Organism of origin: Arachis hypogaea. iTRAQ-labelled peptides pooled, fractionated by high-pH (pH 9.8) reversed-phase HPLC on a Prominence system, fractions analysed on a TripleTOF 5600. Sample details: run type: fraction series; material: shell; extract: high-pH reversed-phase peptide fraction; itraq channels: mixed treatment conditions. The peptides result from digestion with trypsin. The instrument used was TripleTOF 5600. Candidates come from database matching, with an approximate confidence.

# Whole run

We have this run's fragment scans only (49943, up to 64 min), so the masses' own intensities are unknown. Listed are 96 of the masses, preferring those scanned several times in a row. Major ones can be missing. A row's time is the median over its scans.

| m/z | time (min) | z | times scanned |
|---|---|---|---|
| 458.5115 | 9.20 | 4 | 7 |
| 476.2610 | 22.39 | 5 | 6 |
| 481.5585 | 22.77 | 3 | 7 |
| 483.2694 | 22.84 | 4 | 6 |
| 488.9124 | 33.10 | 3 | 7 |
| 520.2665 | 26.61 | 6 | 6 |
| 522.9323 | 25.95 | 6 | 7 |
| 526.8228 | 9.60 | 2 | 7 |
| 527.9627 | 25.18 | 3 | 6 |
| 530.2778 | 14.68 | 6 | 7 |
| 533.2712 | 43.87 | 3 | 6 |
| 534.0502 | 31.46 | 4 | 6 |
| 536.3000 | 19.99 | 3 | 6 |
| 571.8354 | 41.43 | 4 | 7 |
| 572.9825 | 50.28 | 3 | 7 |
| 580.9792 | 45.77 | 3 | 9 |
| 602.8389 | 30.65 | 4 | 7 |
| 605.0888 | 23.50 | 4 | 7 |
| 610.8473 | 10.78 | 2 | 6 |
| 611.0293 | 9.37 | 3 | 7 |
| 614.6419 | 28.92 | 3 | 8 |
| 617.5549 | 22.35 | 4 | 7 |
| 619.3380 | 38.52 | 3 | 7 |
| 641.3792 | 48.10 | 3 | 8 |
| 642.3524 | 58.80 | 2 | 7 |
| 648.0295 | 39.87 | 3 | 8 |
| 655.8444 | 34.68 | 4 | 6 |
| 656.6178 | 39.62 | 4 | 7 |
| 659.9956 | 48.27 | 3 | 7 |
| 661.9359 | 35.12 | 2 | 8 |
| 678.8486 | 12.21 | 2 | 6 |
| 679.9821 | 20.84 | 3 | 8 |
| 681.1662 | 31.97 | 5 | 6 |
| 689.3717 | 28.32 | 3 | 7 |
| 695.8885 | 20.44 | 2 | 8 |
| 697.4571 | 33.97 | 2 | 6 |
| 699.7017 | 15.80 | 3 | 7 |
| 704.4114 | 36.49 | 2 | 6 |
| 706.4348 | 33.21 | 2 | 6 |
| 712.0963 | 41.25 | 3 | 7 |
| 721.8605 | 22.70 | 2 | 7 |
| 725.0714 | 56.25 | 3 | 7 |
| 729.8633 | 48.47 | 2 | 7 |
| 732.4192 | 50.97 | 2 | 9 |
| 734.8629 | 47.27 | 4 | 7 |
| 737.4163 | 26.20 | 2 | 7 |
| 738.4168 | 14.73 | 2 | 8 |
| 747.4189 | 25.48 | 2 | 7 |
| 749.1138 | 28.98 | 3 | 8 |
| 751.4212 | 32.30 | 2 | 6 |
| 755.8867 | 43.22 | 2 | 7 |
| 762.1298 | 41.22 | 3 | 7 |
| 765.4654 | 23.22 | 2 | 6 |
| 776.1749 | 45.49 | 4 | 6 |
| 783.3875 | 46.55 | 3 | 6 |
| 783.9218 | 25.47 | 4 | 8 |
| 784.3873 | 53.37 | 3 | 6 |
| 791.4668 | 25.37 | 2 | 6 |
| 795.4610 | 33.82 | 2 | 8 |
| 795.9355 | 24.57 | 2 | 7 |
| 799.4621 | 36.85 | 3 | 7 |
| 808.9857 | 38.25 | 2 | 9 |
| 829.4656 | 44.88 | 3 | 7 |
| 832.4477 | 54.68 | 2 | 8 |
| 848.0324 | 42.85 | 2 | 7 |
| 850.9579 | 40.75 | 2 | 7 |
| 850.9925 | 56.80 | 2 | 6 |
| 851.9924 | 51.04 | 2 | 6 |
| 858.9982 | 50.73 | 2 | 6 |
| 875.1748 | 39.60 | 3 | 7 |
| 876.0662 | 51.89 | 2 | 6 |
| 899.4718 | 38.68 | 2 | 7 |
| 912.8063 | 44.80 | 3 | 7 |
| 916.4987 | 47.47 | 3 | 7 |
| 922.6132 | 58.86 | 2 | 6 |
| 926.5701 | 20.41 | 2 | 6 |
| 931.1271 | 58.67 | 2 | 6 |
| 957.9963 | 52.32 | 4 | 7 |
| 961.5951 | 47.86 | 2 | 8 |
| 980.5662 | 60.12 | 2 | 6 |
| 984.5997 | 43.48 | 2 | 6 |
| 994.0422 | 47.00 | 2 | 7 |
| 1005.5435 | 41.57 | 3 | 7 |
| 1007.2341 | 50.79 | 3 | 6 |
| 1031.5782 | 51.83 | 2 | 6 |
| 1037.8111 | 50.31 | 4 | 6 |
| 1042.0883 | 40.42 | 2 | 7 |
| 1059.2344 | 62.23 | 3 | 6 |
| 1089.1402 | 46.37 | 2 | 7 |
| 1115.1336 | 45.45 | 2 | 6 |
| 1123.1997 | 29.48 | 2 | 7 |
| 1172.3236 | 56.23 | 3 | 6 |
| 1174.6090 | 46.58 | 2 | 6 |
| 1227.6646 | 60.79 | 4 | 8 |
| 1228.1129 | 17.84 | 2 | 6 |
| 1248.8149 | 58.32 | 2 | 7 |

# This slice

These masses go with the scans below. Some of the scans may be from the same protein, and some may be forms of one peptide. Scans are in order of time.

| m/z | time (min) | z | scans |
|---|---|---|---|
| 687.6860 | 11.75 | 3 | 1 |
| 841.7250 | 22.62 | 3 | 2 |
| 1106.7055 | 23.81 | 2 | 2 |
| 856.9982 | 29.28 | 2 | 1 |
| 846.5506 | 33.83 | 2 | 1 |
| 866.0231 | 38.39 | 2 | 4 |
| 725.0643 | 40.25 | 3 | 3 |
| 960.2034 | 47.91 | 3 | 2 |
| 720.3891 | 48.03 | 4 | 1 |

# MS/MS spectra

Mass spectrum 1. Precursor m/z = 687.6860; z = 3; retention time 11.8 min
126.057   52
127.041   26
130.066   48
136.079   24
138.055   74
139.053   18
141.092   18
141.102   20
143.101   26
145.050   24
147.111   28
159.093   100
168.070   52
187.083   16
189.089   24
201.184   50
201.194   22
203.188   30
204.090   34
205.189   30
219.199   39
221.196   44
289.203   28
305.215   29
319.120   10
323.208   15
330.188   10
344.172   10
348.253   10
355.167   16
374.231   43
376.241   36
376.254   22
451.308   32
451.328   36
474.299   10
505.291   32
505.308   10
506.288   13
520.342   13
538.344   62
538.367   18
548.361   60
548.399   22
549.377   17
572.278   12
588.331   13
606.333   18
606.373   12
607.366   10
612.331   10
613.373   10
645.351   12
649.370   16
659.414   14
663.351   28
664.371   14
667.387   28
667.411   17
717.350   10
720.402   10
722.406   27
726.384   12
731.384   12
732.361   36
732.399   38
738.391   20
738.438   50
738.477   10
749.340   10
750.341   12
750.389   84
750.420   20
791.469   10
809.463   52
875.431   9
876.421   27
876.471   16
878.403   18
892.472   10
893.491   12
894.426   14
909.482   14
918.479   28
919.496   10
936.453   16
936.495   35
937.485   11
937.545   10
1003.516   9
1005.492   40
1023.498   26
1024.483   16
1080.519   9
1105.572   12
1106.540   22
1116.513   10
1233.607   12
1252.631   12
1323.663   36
Hits: {"(+304.21)-AETGSWSTQAAESK(+304.21)": "99%"}
Protein: Methyltransferase (Ahy_A10g048378, A0A445B4Z9)
Fragment annotation: 159.093 imm. W, 348.253 a1+, 376.254 b1+, 451.308 y1+, 505.291 b2+, 520.342 y2-H2O+, 538.344 y2+, 588.331 b3-H2O+, 606.333 b3+, 645.351 b4-H2O+, 649.370 y3-H2O+, 663.351 b4+, 667.387 y3+, 720.402 y4-H2O+, 738.438 y4+, 750.389 b5+, 791.469 y5-H2O+, 809.463 y5+, 918.479 b6-H2O+, 919.496 y6-H2O+, 936.453 b6+, 1005.492 b7-H2O+, 1023.498 b7+, 1106.540 b8-H2O+, 1252.631 b9+, 1323.663 b10+

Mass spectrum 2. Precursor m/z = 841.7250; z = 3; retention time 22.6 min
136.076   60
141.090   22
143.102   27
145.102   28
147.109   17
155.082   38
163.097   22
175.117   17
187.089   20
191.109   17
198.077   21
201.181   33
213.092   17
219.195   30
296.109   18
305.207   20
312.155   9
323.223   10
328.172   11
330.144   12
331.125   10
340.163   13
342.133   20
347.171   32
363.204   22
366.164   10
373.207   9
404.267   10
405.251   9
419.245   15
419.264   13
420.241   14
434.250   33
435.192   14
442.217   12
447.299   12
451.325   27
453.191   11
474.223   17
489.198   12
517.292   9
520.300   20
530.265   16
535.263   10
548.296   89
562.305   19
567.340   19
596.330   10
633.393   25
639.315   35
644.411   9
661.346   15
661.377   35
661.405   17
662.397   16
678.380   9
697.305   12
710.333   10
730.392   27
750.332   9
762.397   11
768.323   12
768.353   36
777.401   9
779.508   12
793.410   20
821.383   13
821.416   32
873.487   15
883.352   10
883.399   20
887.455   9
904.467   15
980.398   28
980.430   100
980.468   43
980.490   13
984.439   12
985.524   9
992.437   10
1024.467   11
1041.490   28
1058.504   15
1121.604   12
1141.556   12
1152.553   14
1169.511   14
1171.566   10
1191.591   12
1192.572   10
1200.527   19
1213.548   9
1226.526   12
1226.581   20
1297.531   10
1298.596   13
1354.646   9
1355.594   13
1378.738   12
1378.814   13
Hits: {"(+304.21)-NELC(+57.02)YGQGPGYPDEFESTR": "99%"}
Protein: Neutral ceramidase (Ahy_B01g051935, A0A445AN70)
Fragment annotation: 136.076 imm. Y, 175.117 y1+, 340.163 int(GQGP), 342.133 int(PDE), 363.204 y3+, 419.264 b1+, 474.223 y4-H2O+, 489.198 int(PDEF), 520.300 a2+, 548.296 b2+, 633.393 a3+, 639.315 y5+, 661.377 b3+, 750.332 y6-H2O+, 768.353 y6+, 821.416 b4+, 980.430 y8+, 1024.467 b6-NH3+, 1041.490 b6+, 1152.553 b7-NH3+, 1200.527 y10+, 1226.581 b8+

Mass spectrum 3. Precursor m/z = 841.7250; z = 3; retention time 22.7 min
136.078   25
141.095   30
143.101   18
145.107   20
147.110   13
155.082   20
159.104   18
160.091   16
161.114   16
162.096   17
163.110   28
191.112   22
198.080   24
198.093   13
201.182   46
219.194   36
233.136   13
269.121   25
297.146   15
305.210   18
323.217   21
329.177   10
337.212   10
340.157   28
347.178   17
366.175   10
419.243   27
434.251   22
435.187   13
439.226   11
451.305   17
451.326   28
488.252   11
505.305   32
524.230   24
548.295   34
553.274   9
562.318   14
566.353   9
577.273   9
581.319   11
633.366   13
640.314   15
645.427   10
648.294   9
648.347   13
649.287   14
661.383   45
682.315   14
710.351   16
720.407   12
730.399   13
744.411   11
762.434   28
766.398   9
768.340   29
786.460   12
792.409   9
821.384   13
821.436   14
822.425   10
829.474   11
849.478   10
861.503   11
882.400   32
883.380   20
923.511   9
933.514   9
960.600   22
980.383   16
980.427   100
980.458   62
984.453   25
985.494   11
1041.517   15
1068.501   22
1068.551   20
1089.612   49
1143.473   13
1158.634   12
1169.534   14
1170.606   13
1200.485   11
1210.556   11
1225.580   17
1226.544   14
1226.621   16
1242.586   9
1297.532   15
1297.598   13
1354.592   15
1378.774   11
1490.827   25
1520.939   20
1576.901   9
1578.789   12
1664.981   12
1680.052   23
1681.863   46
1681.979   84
Same precursor as scan 2 and at about the same time. The peaks in common include scan 2's b2+, b3+, y6+ and y8+.
Hits: {"(+304.21)-NELC(+57.02)YGQGPGYPDEFESTR": "98%"}
Protein: Neutral ceramidase (Ahy_B01g051935, A0A445AN70)
Fragment annotation: 136.078 imm. Y, 305.210 intact tag, 548.295 b2+, 649.287 y11++, 661.383 b3+, 768.340 y6+, 883.380 y7+, 980.427 y8+, 1041.517 b6+, 1143.473 y9+, 1169.534 b7+, 1354.592 y12+

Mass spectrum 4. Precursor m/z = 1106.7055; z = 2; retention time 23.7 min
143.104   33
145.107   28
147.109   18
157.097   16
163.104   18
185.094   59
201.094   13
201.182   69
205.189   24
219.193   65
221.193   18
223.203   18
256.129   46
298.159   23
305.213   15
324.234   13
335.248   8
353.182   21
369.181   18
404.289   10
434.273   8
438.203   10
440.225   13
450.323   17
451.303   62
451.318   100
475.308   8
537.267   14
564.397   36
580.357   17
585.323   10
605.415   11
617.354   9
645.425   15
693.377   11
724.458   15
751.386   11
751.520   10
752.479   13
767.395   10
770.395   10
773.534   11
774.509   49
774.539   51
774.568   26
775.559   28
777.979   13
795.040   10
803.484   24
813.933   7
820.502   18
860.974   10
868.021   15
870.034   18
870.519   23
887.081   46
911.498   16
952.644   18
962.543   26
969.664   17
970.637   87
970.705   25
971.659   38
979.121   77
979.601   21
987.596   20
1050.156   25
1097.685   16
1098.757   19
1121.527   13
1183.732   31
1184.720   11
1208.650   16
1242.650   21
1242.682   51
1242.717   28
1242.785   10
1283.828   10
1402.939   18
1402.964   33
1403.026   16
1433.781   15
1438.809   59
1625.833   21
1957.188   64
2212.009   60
Hits: {"(+42.01)-AAAPSPSSVK(+304.21)PVPLLK(+304.21)": "99%"}
Protein: UDP-arabinopyranose mutase (Ahy_A05g024137, A0A445D5H5)
Fragment annotation: 157.097 a2+, 185.094 b2+, 256.129 b3+, 305.213 intact tag, 353.182 b4+, 451.318 y1+, 537.267 b6+, 564.397 y2+, 751.520 y8++, 774.539 y4+, 795.040 y9++, 887.081 y11++, 979.121 y13++, 1050.156 y15++, 1097.685 prec-H2O++, 1402.964 y7+, 1438.809 b12+

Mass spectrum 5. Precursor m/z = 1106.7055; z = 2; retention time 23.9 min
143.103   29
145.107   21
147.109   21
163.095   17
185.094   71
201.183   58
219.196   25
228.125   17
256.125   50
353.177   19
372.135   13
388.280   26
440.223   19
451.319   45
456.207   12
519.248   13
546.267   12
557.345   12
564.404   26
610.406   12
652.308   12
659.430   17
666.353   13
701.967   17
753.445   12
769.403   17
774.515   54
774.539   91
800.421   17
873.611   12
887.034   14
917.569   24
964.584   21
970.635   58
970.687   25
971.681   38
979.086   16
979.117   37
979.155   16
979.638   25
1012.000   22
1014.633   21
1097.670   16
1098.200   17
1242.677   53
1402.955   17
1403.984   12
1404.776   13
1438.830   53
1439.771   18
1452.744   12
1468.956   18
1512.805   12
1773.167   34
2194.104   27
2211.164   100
Same precursor as scan 4 and at about the same time. Shared peaks include that scan's b3+, b4+, b12+, y1+, y2+, y4+, y7+ and y13++.
Hits: {"(+42.01)-AAAPSPSSVK(+304.21)PVPLLK(+304.21)": "99%"}
Protein: UDP-arabinopyranose mutase (Ahy_A05g024137, A0A445D5H5)
Fragment annotation: 185.094 b2+, 256.125 b3+, 353.177 b4+, 451.319 y1+, 456.207 int(PSPSS), 519.248 b6-H2O+, 564.404 y2+, 774.539 y4+, 873.611 y5+, 979.117 y13++, 1014.633 y14++, 1097.670 prec-H2O++, 1242.677 b10+, 1402.955 y7+, 1438.830 b12+, 1773.167 y11+

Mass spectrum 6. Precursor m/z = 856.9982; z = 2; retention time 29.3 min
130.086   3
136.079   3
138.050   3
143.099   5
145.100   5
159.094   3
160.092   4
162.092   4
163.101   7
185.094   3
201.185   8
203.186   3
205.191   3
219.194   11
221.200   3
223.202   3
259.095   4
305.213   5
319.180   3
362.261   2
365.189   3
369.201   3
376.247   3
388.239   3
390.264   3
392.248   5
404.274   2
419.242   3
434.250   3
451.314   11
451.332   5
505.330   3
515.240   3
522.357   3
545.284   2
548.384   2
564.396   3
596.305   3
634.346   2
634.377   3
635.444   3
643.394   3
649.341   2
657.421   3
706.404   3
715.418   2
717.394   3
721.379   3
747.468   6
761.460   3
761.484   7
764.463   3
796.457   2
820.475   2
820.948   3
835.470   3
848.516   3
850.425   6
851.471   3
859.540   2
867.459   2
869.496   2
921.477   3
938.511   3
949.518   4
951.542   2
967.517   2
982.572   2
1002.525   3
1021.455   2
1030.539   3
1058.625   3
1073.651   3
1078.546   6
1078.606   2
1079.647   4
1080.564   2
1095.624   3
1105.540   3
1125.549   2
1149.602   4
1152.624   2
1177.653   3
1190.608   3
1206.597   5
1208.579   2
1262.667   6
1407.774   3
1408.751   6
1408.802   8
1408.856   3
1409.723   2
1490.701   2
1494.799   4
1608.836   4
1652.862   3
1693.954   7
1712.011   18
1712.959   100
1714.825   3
Hits: {"(+304.21)-SLESEVEALK(+304.21)": "90%"}
Protein: Endoplasmic reticulum transmembrane protein (Ahy_B03g067152, A0A445A5X1)
Fragment annotation: 305.213 intact tag, 392.248 b1+, 451.314 y1+, 505.330 b2+, 564.396 y2+, 634.377 b3+, 635.444 y3+, 747.468 y4-NH3+, 949.518 b6+, 1078.546 b7+, 1149.602 b8+, 1262.667 b9+

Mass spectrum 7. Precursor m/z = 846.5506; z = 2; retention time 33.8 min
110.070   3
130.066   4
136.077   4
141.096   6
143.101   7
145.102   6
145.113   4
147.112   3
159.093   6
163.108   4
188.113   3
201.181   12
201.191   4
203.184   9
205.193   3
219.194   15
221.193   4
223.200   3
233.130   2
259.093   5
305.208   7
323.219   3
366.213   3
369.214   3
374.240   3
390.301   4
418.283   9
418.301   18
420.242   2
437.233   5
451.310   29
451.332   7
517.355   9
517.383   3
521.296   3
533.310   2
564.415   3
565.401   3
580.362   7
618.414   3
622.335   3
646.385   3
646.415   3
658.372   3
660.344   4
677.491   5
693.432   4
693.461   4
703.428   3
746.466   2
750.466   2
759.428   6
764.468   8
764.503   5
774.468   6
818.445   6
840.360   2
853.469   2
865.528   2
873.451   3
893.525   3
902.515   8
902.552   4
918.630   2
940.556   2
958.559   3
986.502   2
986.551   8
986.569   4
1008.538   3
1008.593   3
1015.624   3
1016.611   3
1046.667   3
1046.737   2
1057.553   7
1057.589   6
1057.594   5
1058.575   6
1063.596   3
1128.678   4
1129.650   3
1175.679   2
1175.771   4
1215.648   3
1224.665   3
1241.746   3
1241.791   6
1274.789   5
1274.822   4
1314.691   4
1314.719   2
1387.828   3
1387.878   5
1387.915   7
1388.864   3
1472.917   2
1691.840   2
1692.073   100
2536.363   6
Hits: {"(+304.21)-LVEGAQILIK(+304.21)": "99%"}
Protein: Nitronate monooxygenase domain-containing protein (Ahy_A10g050829, A0A445BAJ0)
Fragment annotation: 390.301 a1+, 418.301 b1+, 451.310 y1+, 517.355 b2+, 618.414 a3+, 646.415 b3+, 677.491 y3+, 703.428 b4+, 746.466 a5+, 774.468 b5+, 902.515 b6+, 918.630 y5+, 1015.624 b7+, 1046.667 y7+, 1128.678 b8+, 1241.791 b9+, 1274.789 y9+

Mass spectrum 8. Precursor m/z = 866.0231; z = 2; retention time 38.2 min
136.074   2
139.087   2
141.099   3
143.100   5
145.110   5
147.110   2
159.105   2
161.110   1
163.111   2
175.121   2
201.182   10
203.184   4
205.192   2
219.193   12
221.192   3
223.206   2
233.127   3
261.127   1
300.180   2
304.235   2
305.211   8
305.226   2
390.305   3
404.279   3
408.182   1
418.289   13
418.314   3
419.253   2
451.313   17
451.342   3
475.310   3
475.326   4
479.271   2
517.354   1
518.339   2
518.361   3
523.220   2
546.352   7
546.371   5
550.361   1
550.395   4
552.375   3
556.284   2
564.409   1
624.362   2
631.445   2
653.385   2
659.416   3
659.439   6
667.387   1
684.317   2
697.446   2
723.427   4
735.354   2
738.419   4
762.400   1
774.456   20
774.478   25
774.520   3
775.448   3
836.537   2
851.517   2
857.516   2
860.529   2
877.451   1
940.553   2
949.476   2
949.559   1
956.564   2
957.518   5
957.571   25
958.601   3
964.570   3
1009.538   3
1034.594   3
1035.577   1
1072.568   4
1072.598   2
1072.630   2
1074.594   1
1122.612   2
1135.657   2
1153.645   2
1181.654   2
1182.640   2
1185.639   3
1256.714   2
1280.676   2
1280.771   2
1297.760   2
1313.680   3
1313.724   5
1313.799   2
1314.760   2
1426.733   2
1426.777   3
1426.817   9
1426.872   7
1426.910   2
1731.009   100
Hits: {"(+304.21)-LGAIDPYFVK(+304.21)": "99%"}
Protein: UDP-arabinopyranose mutase (Ahy_A05g024137, A0A445D5H5)
Fragment annotation: 136.074 imm. Y, 305.211 intact tag, 390.305 a1+, 418.289 b1+, 451.313 y1+, 475.326 b2+, 518.361 a3+, 523.220 int(DPYF), 546.352 b3+, 550.395 y2+, 631.445 a4+, 659.439 b4+, 697.446 y3+, 774.456 b5+, 857.516 prec-NH3++, 860.529 y4+, 940.553 y5-NH3+, 957.571 y5+, 1034.594 b7+, 1072.598 y6+, 1181.654 b8+, 1256.714 y8+, 1313.724 y9+

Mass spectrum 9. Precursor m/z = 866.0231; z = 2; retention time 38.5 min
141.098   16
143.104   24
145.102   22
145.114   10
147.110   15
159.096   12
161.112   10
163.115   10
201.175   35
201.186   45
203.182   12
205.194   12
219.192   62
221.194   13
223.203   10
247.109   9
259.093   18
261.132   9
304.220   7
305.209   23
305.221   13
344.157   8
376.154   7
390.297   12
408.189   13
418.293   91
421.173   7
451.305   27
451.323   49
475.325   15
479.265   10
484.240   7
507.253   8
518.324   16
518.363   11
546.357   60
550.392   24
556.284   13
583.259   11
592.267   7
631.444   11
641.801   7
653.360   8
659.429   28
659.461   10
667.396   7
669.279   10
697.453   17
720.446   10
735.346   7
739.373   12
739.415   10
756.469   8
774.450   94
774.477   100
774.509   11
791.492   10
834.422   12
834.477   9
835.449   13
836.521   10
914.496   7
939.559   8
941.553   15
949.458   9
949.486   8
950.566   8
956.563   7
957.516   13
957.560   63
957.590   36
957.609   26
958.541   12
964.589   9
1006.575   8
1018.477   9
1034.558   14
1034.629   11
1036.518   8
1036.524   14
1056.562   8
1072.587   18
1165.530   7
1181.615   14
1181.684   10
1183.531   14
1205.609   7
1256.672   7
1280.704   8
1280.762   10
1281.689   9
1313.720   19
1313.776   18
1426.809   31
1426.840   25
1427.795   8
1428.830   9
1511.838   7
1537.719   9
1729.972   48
Same precursor as scan 8 and at about the same time. The peaks in common include that scan's b3+, b4+, y1+, y2+, y3+, y5+, y6+ and y9+.
Hits: {"(+304.21)-LGAIDPYFVK(+304.21)": "99%"}
Protein: UDP-arabinopyranose mutase (Ahy_A05g024137, A0A445D5H5)
Fragment annotation: 305.209 intact tag, 390.297 a1+, 408.189 int(PYF), 418.293 b1+, 451.323 y1+, 475.325 b2+, 507.253 int(PYFV), 518.363 a3+, 546.357 b3+, 550.392 y2+, 631.444 a4+, 659.429 b4+, 697.453 y3+, 756.469 b5-H2O+, 774.477 b5+, 957.560 y5+, 1034.558 b7+, 1072.587 y6+, 1280.704 b9+, 1313.720 y9+

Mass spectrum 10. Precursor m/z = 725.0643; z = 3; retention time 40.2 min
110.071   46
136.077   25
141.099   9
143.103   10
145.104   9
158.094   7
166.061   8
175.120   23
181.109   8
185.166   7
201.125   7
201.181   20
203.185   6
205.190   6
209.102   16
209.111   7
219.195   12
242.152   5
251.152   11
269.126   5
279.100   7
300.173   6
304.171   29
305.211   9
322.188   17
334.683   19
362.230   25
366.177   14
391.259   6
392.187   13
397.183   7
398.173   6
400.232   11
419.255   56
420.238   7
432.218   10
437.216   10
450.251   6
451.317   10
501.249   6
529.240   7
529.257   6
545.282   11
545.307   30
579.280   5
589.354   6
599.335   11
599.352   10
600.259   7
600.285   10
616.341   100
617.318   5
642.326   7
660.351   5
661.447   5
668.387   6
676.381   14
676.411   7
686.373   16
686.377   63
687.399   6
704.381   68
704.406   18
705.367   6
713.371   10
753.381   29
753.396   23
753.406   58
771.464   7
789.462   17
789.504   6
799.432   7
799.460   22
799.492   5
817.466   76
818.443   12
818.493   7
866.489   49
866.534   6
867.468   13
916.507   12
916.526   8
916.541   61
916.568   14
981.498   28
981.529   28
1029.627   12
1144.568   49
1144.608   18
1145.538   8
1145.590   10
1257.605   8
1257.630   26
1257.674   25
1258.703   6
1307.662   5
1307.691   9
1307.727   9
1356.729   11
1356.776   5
Hits: {"(+304.21)-GGPTSLVIYDIHALQER": "99%"}
Protein: ribose-phosphate diphosphokinase (Ahy_A07g031394, A0A444YEU5)
Fragment annotation: 110.071 imm. H, 136.077 imm. Y, 158.094 y1-NH3+, 175.120 y1+, 181.109 int(HA-CO), 201.125 int(SL), 209.102 int(HA), 242.152 int(LQ), 251.152 int(IH), 305.211 intact tag, 322.188 int(IHA), 362.230 b1+, 366.177 int(DIH), 391.259 a2+, 419.255 b2+, 432.218 y3+, 437.216 int(DIHA), 529.240 int(YDIH), 545.307 y4+, 599.352 b4-H2O+, 616.341 y5+, 686.377 b5-H2O+, 704.381 b5+, 753.396 y6+, 799.460 b6-H2O+, 817.466 b6+, 866.489 y7+, 916.541 b7+, 981.498 y8+, 1029.627 b8+, 1144.568 y9+, 1257.674 y10+, 1307.727 b10+, 1356.729 y11+

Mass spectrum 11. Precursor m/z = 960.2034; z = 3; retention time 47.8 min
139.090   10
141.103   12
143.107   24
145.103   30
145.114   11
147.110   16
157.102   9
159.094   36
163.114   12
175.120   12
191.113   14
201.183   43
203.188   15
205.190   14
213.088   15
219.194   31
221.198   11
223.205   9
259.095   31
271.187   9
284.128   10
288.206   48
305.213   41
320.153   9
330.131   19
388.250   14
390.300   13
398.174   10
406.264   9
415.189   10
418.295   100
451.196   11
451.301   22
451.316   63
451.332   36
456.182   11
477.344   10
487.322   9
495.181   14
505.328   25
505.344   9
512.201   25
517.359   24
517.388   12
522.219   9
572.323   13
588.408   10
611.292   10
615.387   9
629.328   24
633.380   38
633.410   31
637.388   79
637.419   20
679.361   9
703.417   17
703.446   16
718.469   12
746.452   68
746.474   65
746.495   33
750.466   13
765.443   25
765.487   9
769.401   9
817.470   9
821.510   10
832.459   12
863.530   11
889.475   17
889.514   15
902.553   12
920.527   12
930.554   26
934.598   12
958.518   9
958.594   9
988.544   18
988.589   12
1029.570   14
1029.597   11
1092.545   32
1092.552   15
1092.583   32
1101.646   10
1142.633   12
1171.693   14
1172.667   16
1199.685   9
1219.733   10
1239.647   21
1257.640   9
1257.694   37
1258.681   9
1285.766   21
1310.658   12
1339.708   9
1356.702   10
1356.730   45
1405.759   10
Hits: {"(+304.21)-LSQLPDANNVVIAFPDDGAWK(+304.21)": "99%"}
Protein: ribose-phosphate diphosphokinase (Ahy_A07g031394, A0A444YEU5)
Fragment annotation: 159.094 imm. W, 305.213 intact tag, 390.300 a1+, 418.295 b1+, 451.316 y1+, 487.322 b2-H2O+, 505.328 b2+, 615.387 b3-H2O+, 633.380 b3+, 637.388 y2+, 718.469 a4+, 746.474 b4+, 765.443 y4+, 1029.597 b7+, 1092.552 y7+, 1239.647 y8+, 1257.694 b9+, 1310.658 y9+, 1339.708 b10-NH3+, 1356.730 b10+, 1405.759 y10-H2O+

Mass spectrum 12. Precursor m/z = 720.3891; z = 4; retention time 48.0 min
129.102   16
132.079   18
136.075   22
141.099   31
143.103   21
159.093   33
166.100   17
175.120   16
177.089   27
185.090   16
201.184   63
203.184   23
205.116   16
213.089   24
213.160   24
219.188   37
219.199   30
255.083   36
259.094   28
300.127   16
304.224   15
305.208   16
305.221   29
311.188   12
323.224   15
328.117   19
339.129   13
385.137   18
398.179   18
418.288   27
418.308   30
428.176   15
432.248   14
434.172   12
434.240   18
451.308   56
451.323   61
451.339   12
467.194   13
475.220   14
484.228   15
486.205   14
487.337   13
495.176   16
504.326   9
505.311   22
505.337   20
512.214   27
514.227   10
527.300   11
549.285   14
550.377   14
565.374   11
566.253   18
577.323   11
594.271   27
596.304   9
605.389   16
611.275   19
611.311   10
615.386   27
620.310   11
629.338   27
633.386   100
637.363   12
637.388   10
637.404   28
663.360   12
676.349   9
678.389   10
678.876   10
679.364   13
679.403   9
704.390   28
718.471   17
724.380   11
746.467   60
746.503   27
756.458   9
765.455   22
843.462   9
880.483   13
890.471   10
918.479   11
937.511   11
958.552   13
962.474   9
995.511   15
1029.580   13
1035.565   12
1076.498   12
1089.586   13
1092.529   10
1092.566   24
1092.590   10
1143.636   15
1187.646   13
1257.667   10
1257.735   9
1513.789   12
The same neutral mass as scan 11, in a different charge state and at about the same time. Recurring here: that scan's b2+, b3+, b4+, b7+, b9+, y1+, y4+ and y7+.
Hits: {"(+304.21)-LSQLPDANNVVIAFPDDGAWK(+304.21)": "99%"}
Protein: ribose-phosphate diphosphokinase (Ahy_A07g031394, A0A444YEU5)
Fragment annotation: 159.093 imm. W, 328.117 int(PDD), 385.137 int(PDDG), 451.323 y1+, 505.337 b2+, 512.214 int(PDANN), 605.389 a3+, 611.275 int(PDANNV), 611.311 y8-H2O++, 615.386 b3-H2O+, 620.310 y8++, 633.386 b3+, 637.404 y2+, 746.467 b4+, 765.455 y4+, 880.483 y5+, 958.552 b6+, 995.511 y6+, 1029.580 b7+, 1092.566 y7+, 1143.636 b8+, 1257.667 b9+

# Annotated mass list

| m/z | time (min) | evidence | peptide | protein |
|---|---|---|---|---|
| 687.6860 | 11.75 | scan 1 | (+304.21)-AETGSWSTQAAESK(+304.21) | Methyltransferase (A0A445B4Z9) |
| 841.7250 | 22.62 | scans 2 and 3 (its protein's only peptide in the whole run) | (+304.21)-NELC(+57.02)YGQGPGYPDEFESTR | Neutral ceramidase (A0A445AN70) (rests on one peptide) |
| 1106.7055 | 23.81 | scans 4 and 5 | (+42.01)-AAAPSPSSVK(+304.21)PVPLLK(+304.21) | UDP-arabinopyranose mutase (A0A445D5H5) |
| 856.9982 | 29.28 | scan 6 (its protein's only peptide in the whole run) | (+304.21)-SLESEVEALK(+304.21) | Endoplasmic reticulum transmembrane protein (A0A445A5X1) (rests on one peptide) |
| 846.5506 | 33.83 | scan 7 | (+304.21)-LVEGAQILIK(+304.21) | Nitronate monooxygenase domain-containing protein (A0A445BAJ0) |
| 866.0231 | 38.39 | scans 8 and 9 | (+304.21)-LGAIDPYFVK(+304.21) | UDP-arabinopyranose mutase (A0A445D5H5) |
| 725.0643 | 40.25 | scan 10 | (+304.21)-GGPTSLVIYDIHALQER | ribose-phosphate diphosphokinase (A0A444YEU5) |
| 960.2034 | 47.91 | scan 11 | (+304.21)-LSQLPDANNVVIAFPDDGAWK(+304.21) | ribose-phosphate diphosphokinase (A0A444YEU5) |
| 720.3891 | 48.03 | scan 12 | (+304.21)-LSQLPDANNVVIAFPDDGAWK(+304.21) | ribose-phosphate diphosphokinase (A0A444YEU5) |

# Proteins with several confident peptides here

- Scans 4, 5, 8 and 9: 2 peptides of UDP-arabinopyranose mutase (Ahy_A05g024137, A0A445D5H5). These scans cover residues 2-17 and 325-334 of its 371 residues.
- Scans 10, 11 and 12: 2 peptides of ribose-phosphate diphosphokinase (Ahy_A07g031394, A0A444YEU5). These scans cover residues 140-156 and 178-198 of its 328 residues.